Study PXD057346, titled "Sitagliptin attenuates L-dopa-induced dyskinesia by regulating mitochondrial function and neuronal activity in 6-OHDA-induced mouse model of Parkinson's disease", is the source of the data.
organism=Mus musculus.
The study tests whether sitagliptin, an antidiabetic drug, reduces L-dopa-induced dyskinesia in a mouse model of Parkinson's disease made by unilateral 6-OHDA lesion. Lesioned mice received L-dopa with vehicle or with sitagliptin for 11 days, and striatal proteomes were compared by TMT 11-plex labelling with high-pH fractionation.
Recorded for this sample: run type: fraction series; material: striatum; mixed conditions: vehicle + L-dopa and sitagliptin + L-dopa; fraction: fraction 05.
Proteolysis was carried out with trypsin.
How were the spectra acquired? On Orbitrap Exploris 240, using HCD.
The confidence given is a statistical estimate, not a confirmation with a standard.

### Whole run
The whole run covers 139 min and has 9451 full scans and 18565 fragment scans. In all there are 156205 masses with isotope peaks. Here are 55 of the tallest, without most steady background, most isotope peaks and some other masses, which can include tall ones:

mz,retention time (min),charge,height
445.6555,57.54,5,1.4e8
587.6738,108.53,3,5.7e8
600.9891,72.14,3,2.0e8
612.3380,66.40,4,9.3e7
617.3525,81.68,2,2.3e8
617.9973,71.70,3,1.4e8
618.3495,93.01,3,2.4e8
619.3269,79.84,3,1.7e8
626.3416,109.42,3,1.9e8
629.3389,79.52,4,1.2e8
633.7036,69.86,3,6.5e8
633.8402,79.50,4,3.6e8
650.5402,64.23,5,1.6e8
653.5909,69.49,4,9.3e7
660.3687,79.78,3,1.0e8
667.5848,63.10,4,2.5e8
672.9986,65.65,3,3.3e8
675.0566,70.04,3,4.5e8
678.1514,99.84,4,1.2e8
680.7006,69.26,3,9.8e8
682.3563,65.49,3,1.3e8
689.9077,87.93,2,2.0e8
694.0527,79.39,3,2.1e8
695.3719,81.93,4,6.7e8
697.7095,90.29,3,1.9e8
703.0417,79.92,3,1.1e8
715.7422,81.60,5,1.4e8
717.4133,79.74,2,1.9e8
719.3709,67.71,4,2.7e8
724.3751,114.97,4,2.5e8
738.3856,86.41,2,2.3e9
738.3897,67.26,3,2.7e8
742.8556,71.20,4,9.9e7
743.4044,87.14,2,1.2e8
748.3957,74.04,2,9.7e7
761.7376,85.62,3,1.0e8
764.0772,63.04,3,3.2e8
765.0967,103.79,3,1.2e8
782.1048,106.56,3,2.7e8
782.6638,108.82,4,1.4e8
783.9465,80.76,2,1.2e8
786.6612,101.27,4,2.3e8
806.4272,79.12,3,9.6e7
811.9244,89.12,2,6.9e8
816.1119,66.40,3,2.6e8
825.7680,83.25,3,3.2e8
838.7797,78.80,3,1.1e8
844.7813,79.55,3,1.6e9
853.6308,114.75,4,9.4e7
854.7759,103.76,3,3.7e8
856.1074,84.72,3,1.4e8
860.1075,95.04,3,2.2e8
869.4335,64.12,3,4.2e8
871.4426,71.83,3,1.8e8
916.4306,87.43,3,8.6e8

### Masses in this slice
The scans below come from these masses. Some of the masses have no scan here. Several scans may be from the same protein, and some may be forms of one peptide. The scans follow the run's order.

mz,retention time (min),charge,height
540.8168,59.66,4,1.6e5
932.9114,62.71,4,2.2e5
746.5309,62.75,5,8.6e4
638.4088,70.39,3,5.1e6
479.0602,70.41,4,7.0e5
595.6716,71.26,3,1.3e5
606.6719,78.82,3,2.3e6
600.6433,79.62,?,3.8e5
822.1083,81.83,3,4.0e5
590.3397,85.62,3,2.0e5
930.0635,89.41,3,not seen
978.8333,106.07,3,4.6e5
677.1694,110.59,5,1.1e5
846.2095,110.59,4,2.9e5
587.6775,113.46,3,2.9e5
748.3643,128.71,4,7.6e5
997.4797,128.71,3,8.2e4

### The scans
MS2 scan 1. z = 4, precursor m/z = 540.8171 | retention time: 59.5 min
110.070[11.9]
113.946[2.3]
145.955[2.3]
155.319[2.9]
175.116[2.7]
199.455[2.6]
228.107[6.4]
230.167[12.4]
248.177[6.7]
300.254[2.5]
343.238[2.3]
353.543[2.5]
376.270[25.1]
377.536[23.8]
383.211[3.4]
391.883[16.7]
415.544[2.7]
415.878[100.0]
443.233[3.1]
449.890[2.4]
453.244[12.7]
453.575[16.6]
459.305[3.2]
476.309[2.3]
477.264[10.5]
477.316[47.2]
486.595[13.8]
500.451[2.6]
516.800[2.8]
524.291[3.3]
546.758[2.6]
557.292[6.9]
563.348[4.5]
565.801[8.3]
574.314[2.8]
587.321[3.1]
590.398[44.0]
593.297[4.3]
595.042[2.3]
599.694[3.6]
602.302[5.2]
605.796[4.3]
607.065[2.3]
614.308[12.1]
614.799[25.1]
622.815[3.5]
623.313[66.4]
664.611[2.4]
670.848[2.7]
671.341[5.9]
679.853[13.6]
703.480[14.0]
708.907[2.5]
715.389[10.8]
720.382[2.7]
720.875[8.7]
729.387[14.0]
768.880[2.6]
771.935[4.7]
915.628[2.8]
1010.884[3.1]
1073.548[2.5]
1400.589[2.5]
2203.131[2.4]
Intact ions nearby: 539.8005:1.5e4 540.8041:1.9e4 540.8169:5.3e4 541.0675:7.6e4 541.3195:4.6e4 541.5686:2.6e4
Fragment matches: 376.270 y1 +K[+229.1629]; 477.316 y2 +T; 590.398 y3 +L; 703.480 y4 +I; 915.628 y6 +IV; 565.801 b8 2+; 377.536 b8 3+; 623.313 b9 2+ +D; 415.878 b9 3+; 679.853 b10 2+ +I; 453.575 b10 3+; 729.387 b11 2+ +V; 486.595 b11 3+; 524.291 b12 3+ +I; 459.305 y2-H2O; 343.238 y4-H2O 2+; 443.233 b6-NH3 2+; 557.292 b8-NH3 2+; 614.308 b9-H2O 2+; 614.799 b9-NH3 2+; 670.848 b10-H2O 2+; 671.341 b10-NH3 2+; 720.382 b11-H2O 2+; 720.875 b11-NH3 2+; 230.167 whole tag
Best candidate: [+229.1629]-SASRDRLDDIVILTK[+229.1629] - 0.99

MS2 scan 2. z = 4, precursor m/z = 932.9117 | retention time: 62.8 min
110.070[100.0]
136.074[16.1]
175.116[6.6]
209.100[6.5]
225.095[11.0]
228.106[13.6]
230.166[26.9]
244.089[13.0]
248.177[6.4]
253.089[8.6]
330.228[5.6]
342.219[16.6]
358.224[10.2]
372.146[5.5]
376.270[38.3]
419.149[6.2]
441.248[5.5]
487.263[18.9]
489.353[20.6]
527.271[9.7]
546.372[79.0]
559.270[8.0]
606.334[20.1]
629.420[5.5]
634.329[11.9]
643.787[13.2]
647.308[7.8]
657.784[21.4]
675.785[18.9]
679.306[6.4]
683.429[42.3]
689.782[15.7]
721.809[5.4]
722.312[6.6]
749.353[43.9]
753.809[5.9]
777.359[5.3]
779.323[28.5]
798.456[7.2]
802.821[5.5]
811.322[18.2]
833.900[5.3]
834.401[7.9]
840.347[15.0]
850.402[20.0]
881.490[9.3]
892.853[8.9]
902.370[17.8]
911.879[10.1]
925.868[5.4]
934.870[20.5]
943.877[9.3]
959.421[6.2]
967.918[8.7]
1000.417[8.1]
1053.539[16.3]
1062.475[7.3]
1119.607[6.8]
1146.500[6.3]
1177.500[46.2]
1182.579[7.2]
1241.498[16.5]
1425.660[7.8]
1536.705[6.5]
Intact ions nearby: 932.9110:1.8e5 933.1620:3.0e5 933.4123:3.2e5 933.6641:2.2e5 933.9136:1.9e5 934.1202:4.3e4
Fragment matches: 376.270 y1 +K[+229.1629]; 489.353 y2 +L; 546.372 y3 +G; 683.429 y4 +H; 342.219 y4 2+; 798.456 y5 +D; 559.270 y8 2+ +GDM[+15.9949]; 358.224 b1 +[+229.1629]-Q; 487.263 b2 +E; 634.329 b3 +F; 749.353 b4 +D; 850.402 b5 +T; 1241.498 b8 +M[+15.9949]ED; 689.782 b9 2+ +H; 753.809 b11 2+ +AG; 811.322 b12 2+ +D; 892.853 b13 2+ +Y; 881.490 y6-CH4SO; 1053.539 y8-CH4SO; 527.271 y8-CH4SO 2+; 1182.579 y9-CH4SO; 679.306 y10-NH3 2+; 1425.660 y11-CH4SO; 1062.475 b7-CH4SO; 1177.500 b8-CH4SO; 934.870 b14-NH3 2+; 330.228 a1; 606.334 a3; 209.100 internal HA; 225.095 internal DH-CO; 244.089 internal QD; 253.089 internal DH; 372.146 internal QDQ; 110.070 H immonium; 136.074 Y immonium; 230.166 whole tag
Best candidate: [+229.1629]-QEFDTM[+15.9949]EDHAGDYTLLQDQEGDM[+15.9949]DHGLK[+229.1629] - 0.99

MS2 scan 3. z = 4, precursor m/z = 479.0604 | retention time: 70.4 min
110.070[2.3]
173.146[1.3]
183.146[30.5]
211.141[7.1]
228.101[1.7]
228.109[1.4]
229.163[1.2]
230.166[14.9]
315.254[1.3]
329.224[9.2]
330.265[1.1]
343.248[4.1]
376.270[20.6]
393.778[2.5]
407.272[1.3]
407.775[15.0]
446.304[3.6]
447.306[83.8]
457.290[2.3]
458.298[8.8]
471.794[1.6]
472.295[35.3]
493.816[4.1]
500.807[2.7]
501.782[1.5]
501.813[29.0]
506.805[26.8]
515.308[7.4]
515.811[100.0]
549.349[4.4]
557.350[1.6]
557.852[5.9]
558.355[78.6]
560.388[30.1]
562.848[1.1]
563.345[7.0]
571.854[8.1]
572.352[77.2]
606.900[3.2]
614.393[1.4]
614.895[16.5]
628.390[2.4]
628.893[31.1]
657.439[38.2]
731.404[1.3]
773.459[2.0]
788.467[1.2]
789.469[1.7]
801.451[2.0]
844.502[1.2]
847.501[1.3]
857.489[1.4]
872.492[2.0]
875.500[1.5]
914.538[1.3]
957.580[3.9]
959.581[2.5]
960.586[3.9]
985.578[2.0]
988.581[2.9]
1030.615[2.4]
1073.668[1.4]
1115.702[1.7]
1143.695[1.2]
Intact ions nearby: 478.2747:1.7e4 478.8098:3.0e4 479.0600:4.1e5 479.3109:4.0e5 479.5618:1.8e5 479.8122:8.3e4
Fragment matches: 376.270 y1 +K[+229.1629]; 447.306 y2 +A; 560.388 y3 +I; 657.439 y4 +P; 329.224 y4 2+; 343.248 b1 +[+229.1629]-I; 457.290 b2 +N; 407.775 b3 2+ +K[+229.1629]; 472.295 b4 2+ +E; 1030.615 b5 +S; 515.811 b5 2+; 1143.695 b6 +L; 572.352 b6 2+; 628.893 b7 2+ +L; 506.805 b5-H2O 2+; 563.345 b6-H2O 2+; 315.254 a1; 1115.702 a6; 183.146 internal LP-CO; 211.141 internal LP; 230.166 whole tag
Best candidate: [+229.1629]-INK[+229.1629]ESLLPIAK[+229.1629] - 0.99

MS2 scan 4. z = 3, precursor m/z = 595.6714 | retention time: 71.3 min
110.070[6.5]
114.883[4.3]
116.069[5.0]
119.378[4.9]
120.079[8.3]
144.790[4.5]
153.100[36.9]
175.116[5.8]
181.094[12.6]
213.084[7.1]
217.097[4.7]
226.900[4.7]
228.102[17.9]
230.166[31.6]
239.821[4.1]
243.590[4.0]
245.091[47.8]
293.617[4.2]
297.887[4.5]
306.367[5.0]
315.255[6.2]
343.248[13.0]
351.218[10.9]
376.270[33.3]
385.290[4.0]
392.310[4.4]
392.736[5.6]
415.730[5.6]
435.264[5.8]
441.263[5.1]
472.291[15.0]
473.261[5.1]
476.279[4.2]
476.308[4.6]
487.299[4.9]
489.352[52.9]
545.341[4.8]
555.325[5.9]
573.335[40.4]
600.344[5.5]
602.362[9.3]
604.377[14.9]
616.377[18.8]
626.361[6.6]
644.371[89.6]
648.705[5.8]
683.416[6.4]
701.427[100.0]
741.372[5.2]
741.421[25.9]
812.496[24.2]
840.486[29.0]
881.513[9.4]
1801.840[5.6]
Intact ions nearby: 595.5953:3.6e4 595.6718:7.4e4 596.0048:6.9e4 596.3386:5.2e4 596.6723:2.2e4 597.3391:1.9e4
Fragment matches: 376.270 y1 +K[+229.1629]; 489.352 y2 +L; 604.377 y3 +D; 701.427 y4 +P; 351.218 y4 2+; 473.261 y6 2+ +PM[+15.9949]; 343.248 b1 +[+229.1629]-L; 472.291 b2 +Q[+0.9840]; 573.335 b3 +T; 644.371 b4 +A; 741.421 b5 +P; 840.486 b6 +V; 683.416 y4-H2O; 415.730 y5-H2O 2+; 881.513 y6-CH4SO; 441.263 y6-CH4SO 2+; 555.325 b3-H2O; 626.361 b4-H2O; 315.255 a1; 545.341 a3; 616.377 a4; 812.496 a6; 213.084 internal PD; 217.097 internal PM[+15.9949]-CO; 245.091 internal PM[+15.9949]; 230.166 whole tag
Best candidate: [+229.1629]-LQ[+0.9840]TAPVPM[+15.9949]PDLK[+229.1629] - 0.98

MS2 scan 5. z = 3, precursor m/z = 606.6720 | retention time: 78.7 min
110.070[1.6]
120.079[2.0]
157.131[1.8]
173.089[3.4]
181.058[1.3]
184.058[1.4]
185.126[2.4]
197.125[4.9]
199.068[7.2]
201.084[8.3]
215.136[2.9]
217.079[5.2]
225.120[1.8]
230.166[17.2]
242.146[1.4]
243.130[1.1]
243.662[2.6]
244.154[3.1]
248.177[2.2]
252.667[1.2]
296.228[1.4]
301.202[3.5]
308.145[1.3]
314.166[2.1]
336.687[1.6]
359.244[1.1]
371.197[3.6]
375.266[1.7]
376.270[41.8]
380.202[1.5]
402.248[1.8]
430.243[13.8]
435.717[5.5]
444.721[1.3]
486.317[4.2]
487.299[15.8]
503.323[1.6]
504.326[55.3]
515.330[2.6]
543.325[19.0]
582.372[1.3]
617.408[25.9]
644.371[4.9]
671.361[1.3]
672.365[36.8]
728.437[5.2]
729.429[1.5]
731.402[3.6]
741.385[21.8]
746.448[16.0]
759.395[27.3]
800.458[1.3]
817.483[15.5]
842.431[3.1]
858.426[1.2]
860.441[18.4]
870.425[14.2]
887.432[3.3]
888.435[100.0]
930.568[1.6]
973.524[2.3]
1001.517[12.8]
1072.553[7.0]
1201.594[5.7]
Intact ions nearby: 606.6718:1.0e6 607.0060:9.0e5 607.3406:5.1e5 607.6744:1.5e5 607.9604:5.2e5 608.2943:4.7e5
Fragment matches: 376.270 y1 +K[+229.1629]; 504.326 y2 +Q; 252.667 y2 2+; 617.408 y3 +L; 746.448 y4 +E; 817.483 y5 +A; 930.568 y6 +I; 301.202 b1 +[+229.1629]-A; 430.243 b2 +E; 543.325 b3 +L; 672.365 b4 +E; 759.395 b5 +S; 888.435 b6 +E; 1001.517 b7 +I; 1072.553 b8 +A; 1201.594 b9 +E; 359.244 y1-NH3; 486.317 y2-H2O; 487.299 y2-NH3; 244.154 y2-NH3 2+; 728.437 y4-H2O; 729.429 y4-NH3; 800.458 y5-NH3; 741.385 b5-H2O; 870.425 b6-H2O; 402.248 a2; 515.330 a3; 644.371 a4; 731.402 a5; 860.441 a6; 973.524 a7; 157.131 internal IA-CO; 173.089 internal AE-CO; 185.126 internal IA; 199.068 internal ES-H2O; 201.084 internal AE; 215.136 internal EL-CO; 217.079 internal ES; 225.120 internal EL-H2O; 242.146 internal LQ; 243.130 internal EL; 314.166 internal EIA; 230.166 whole tag
Best candidate: [+229.1629]-AELESEIAELQK[+229.1629] - 0.99

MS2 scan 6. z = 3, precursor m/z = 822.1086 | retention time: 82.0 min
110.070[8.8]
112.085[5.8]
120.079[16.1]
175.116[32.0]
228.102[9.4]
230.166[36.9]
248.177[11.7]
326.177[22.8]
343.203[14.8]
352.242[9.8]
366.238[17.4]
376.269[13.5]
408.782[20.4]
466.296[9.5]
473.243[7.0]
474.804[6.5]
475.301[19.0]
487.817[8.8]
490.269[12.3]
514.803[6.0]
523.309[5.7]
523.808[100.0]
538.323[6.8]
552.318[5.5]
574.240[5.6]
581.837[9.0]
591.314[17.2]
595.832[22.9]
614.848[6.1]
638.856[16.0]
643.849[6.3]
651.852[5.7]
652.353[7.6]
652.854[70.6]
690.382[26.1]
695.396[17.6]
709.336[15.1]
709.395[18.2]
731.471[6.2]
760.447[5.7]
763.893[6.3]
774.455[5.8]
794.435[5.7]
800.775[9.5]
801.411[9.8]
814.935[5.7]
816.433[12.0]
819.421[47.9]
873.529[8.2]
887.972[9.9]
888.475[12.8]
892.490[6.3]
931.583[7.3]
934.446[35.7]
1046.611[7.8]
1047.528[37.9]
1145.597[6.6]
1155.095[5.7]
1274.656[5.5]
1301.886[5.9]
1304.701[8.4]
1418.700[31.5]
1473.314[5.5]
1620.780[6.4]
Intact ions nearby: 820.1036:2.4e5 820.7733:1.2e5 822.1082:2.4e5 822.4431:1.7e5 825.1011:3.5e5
Fragment matches: 175.116 y1 +R; 343.203 y3 +PA; 490.269 y4 +F; 591.314 y5 +T; 690.382 y6 +V; 819.421 y7 +E; 934.446 y8 +D; 1047.528 y9 +L; 1274.656 y11 +NI; 1418.700 y13 +GS; 731.471 b3 +[+229.1629]-K[+229.1629]GS; 366.238 b3 2+; 931.583 b5 +IS; 466.296 b5 2+; 1046.611 b6 +D; 523.808 b6 2+; 552.318 b7 2+ +G; 595.832 b8 2+ +S; 1304.701 b9 +N; 652.854 b9 2+; 709.395 b10 2+ +I; 887.972 b13 2+ +LDE; 1145.597 b18 2+; 326.177 y3-NH3; 473.243 y4-NH3; 801.411 y7-H2O; 514.803 b6-H2O 2+; 643.849 b9-H2O 2+; 814.935 b12-NH3 2+; 816.433 precursor-NH3 3+; 112.085 R-NH3 immonium; 120.079 F immonium; 230.166 whole tag; 888.475 b13 2+ isotope
Best candidate: [+229.1629]-K[+229.1629]GSISDGSNILDEVTFPAR - 0.99

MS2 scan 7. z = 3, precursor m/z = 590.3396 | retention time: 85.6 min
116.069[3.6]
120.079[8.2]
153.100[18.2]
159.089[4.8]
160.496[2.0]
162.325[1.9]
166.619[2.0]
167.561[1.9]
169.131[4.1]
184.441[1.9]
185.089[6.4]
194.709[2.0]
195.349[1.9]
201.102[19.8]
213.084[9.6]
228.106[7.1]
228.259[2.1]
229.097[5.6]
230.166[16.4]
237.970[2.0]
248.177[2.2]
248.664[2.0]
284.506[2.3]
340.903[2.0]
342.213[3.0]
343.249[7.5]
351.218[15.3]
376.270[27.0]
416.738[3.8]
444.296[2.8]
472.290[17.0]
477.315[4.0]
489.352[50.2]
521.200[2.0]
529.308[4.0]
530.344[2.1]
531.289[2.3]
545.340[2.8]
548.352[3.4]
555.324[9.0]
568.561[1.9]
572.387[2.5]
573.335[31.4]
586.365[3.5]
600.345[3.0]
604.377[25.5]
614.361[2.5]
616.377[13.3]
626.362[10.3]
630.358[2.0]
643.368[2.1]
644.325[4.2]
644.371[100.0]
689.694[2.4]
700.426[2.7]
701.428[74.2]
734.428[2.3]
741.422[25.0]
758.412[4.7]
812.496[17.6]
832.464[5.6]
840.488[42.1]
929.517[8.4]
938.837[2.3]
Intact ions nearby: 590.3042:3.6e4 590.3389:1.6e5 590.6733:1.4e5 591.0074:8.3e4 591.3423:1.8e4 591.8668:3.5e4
Compared with scan 4, the neutral mass is about 16.00 Da lighter. Recurring here: that scan's b4, b5, b6, y1, y2, y3, y4 and y4 2+.
Fragment matches: 376.270 y1 +K[+229.1629]; 489.352 y2 +L; 604.377 y3 +D; 701.428 y4 +P; 351.218 y4 2+; 832.464 y5 +M; 416.738 y5 2+; 929.517 y6 +P; 343.249 b1 +[+229.1629]-L; 472.290 b2 +Q[+0.9840]; 573.335 b3 +T; 644.371 b4 +A; 741.422 b5 +P; 840.488 b6 +V; 586.365 y3-H2O; 342.213 y4-H2O 2+; 555.324 b3-H2O; 626.362 b4-H2O; 444.296 a2; 545.340 a3; 616.377 a4; 812.496 a6; 185.089 internal PD-CO; 201.102 internal PM-CO; 213.084 internal PD; 229.097 internal PM; 230.166 whole tag
Best candidate: [+229.1629]-LQ[+0.9840]TAPVPMPDLK[+229.1629] - 0.99

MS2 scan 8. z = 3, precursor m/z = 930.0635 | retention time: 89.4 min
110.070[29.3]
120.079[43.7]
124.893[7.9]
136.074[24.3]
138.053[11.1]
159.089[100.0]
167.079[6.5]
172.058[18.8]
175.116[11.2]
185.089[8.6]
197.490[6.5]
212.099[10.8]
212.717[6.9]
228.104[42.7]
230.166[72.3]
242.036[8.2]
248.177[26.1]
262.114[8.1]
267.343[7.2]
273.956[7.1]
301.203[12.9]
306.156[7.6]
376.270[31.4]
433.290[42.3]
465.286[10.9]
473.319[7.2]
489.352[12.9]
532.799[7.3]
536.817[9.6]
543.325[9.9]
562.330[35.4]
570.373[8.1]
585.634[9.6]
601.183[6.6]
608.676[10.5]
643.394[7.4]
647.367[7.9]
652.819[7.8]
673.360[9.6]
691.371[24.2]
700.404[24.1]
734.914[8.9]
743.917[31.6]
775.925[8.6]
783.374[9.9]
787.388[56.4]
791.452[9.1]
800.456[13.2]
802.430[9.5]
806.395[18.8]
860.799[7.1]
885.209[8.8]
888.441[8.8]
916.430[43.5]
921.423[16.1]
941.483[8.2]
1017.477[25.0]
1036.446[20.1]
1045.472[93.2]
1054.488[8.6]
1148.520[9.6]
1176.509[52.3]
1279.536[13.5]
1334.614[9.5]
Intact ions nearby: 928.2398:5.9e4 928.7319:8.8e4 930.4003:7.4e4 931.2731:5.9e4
Fragment matches: 376.270 y1 +K[+229.1629]; 433.290 y2 +G; 562.330 y3 +E; 691.371 y4 +E; 806.395 y5 +D; 921.423 y6 +D; 1036.446 y7 +D; 1279.536 y9 +NE; 301.203 b1 +[+229.1629]-A; 543.325 b3 +LE; 787.388 b5 +ED; 916.430 b6 +E; 1045.472 b7 +E; 1176.509 b8 +M; 673.360 y4-H2O; 888.441 a6; 1017.477 a7; 1148.520 a8; 262.114 internal FN; 120.079 F immonium; 159.089 W immonium; 230.166 whole tag
Best candidate: [+229.1629]-ALEEDEEMWFNEDDDEEGK[+229.1629] - 0.99

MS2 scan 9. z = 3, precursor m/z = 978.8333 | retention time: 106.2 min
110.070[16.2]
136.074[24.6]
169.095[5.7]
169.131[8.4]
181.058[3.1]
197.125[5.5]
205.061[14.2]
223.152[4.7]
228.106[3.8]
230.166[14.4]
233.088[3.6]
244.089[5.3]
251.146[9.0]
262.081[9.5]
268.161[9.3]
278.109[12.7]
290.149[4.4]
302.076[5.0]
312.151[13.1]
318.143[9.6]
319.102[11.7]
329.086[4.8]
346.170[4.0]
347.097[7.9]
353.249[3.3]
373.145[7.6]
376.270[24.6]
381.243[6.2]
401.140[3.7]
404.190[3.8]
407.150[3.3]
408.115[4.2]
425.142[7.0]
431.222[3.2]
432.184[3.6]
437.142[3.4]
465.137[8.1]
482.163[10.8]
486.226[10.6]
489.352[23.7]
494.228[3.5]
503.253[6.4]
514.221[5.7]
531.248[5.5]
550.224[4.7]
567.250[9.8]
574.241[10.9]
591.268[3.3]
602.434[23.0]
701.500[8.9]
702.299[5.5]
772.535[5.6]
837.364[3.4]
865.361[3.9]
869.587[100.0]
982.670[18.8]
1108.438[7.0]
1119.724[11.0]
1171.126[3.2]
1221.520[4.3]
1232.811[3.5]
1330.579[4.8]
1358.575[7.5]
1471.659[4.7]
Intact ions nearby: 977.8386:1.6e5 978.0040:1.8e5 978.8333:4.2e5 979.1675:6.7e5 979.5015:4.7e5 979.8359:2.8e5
Fragment matches: 376.270 y1 +K[+229.1629]; 489.352 y2 +L; 602.434 y3 +I; 701.500 y4 +V; 772.535 y5 +A; 869.587 y6 +P; 982.670 y7 +L; 1119.724 y8 +H; 1232.811 y9 +L; 278.109 b2 +YN; 425.142 b3 +M[+15.9949]; 482.163 b4 +G; 408.115 b3-NH3; 465.137 b4-NH3; 531.248 b5-CH4SO; 169.095 internal PA; 169.131 internal PV-CO; 197.125 internal PV; 205.061 internal M[+15.9949]G; 223.152 internal LH-CO; 244.089 internal DQ; 251.146 internal LH; 262.081 internal NM[+15.9949]; 268.161 internal GLP; 312.151 internal PVD; 318.143 internal M[+15.9949]GL; 319.102 internal NM[+15.9949]G; 381.243 internal LPAV; 407.150 internal DQY; 432.184 internal NM[+15.9949]GL; 494.228 internal NELH; 574.241 internal PVDFD; 702.299 internal PVDFDQ; 110.070 H immonium; 136.074 Y immonium; 230.166 whole tag
Best candidate: YNM[+15.9949]GLPVDFDQYNELHLPAVILK[+229.1629] - 0.99

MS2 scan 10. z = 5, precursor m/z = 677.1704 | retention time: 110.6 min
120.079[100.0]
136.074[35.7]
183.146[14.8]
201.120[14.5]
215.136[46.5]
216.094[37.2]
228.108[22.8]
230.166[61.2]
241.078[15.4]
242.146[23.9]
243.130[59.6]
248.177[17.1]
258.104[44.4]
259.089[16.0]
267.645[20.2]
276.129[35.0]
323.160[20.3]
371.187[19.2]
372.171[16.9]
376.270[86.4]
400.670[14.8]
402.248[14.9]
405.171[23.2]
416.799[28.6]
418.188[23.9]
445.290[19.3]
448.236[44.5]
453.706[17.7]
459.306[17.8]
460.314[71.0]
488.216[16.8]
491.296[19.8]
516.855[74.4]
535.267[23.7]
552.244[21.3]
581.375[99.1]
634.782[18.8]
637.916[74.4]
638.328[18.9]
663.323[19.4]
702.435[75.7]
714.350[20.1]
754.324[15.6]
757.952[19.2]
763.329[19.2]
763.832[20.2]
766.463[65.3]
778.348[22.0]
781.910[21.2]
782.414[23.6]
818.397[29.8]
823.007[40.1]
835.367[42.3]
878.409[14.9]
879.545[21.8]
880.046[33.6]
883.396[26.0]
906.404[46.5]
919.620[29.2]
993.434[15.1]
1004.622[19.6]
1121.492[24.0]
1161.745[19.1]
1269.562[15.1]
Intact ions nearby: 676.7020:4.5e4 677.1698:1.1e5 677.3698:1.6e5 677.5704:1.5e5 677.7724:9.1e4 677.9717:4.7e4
Fragment matches: 376.270 y1 +K[+229.1629]; 416.799 y3 2+ +VK[+229.1629]; 919.620 y4 +S; 460.314 y4 2+; 516.855 y5 2+ +L; 1161.745 y6 +E; 581.375 y6 2+; 637.916 y7 2+ +L; 702.435 y8 2+ +E; 766.463 y9 2+ +Q; 823.007 y10 2+ +L; 879.545 y11 2+ +I; 448.236 b2 +[+229.1629]-AM[+15.9949]; 535.267 b3 +S; 663.323 b4 +Q; 778.348 b5 +D; 835.367 b6 +G; 906.404 b7 +A; 993.434 b8 +S; 1121.492 b9 +Q; 757.952 y9-NH3 2+; 714.350 b5-CH4SO; 878.409 a7; 201.120 internal LS; 215.136 internal EL-CO; 216.094 internal SQ; 242.146 internal LQ; 243.130 internal EL; 258.104 internal QE; 276.129 internal QF; 371.187 internal LQE; 372.171 internal ELE; 405.171 internal FQE; 120.079 F immonium; 230.166 whole tag; 880.046 y11 2+ isotope
Best candidate: [+229.1629]-AM[+15.9949]SQDGASQFQEVILQELELSVK[+229.1629]K[+229.1629] - 0.99

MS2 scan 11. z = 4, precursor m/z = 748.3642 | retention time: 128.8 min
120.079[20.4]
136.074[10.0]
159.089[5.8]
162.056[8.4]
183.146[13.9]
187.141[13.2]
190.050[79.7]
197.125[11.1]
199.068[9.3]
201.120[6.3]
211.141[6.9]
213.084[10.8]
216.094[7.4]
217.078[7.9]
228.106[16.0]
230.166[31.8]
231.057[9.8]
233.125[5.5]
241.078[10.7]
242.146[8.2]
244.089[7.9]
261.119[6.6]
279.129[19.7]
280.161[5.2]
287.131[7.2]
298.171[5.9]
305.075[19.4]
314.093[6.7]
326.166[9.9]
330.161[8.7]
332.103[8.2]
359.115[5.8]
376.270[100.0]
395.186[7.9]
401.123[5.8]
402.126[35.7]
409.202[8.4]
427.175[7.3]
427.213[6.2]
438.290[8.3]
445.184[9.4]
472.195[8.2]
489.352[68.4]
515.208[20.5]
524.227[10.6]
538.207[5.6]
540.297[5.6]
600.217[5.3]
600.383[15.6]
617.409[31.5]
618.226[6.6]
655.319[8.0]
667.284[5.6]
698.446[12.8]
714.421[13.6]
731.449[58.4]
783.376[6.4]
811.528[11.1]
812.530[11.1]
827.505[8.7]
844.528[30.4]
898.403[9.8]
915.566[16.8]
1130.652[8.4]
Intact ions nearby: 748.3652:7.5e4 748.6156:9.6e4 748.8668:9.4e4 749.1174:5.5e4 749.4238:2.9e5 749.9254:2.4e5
Fragment matches: 376.270 y1 +K[+229.1629]; 489.352 y2 +L; 617.409 y3 +Q; 731.449 y4 +N; 844.528 y5 +L; 915.566 y6 +A; 1130.652 y8 +SQ; 190.050 b1 +[+42.0106]-M[+15.9949]; 305.075 b2 +D; 402.126 b3 +P; 515.208 b4 +L; 600.383 y3-NH3; 714.421 y4-NH3; 827.505 y5-NH3; 241.078 b2-CH4SO; 667.284 b6-CH4SO; 162.056 a1; 183.146 internal PL-CO; 199.068 internal SE-H2O; 201.120 internal LS; 211.141 internal PL; 213.084 internal DP; 216.094 internal SQ; 217.078 internal SE; 231.057 internal DD; 242.146 internal LQ; 244.089 internal QD; 280.161 internal PLS-H2O; 287.131 internal SQA; 298.171 internal PLS; 314.093 internal DDT-H2O; 326.166 internal DPL; 330.161 internal LSE; 332.103 internal DDT; 359.115 internal QDD; 427.213 internal PLSE; 445.184 internal DDLT; 472.195 internal LQDD; 540.297 internal PLSEL; 230.166 whole tag
Best candidate: [+42.0106]-M[+15.9949]DPLSELQDDLTLDDTSQALNQLK[+229.1629] - 0.90

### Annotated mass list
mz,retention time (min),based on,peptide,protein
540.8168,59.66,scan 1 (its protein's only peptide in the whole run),[+229.1629]-SASRDRLDDIVILTK[+229.1629],Lysmd3 (rests on one peptide)
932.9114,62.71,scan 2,[+229.1629]-QEFDTM[+15.9949]EDHAGDYTLLQDQEGDM[+15.9949]DHGLK[+229.1629],Mapt
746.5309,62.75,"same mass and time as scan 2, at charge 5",[+229.1629]-QEFDTM[+15.9949]EDHAGDYTLLQDQEGDM[+15.9949]DHGLK[+229.1629],Mapt
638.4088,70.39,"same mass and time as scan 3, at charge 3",[+229.1629]-INK[+229.1629]ESLLPIAK[+229.1629],Ugp2
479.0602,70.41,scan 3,[+229.1629]-INK[+229.1629]ESLLPIAK[+229.1629],Ugp2
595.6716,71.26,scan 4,[+229.1629]-LQ[+0.9840]TAPVPM[+15.9949]PDLK[+229.1629],Mapt
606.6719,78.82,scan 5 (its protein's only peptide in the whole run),[+229.1629]-AELESEIAELQK[+229.1629],Fosb (rests on one peptide)
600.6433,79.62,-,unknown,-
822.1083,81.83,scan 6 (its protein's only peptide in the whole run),[+229.1629]-K[+229.1629]GSISDGSNILDEVTFPAR,Mlc1 (rests on one peptide)
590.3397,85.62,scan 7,[+229.1629]-LQ[+0.9840]TAPVPMPDLK[+229.1629],Mapt
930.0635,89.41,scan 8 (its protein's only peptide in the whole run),[+229.1629]-ALEEDEEMWFNEDDDEEGK[+229.1629],Ppp4r3b (rests on one peptide)
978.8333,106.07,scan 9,YNM[+15.9949]GLPVDFDQYNELHLPAVILK[+229.1629],Arhgap1
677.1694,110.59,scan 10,[+229.1629]-AM[+15.9949]SQDGASQFQEVILQELELSVK[+229.1629]K[+229.1629],Ugp2
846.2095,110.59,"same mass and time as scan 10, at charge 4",[+229.1629]-AM[+15.9949]SQDGASQFQEVILQELELSVK[+229.1629]K[+229.1629],Ugp2
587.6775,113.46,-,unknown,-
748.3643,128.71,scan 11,[+42.0106]-M[+15.9949]DPLSELQDDLTLDDTSQALNQLK[+229.1629],Arhgap1
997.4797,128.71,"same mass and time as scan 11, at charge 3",[+42.0106]-M[+15.9949]DPLSELQDDLTLDDTSQALNQLK[+229.1629],Arhgap1

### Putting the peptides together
- Scans 2, 4 and 7: 2 peptides of Microtubule-associated protein tau (Mapt, P10637). These scans cover residues 6-33 and 535-546 of its 733 residues.
- Scans 3 and 10: 2 peptides of UTP--glucose-1-phosphate uridylyltransferase (Ugp2, Q91ZJ5). These scans cover residues 11-34 and 196-206 of its 508 residues.
- Scans 9 and 11: 2 peptides of Rho GTPase-activating protein 1 (Arhgap1, Q5FWK3). These scans cover residues 1-24 and 297-319 of its 439 residues.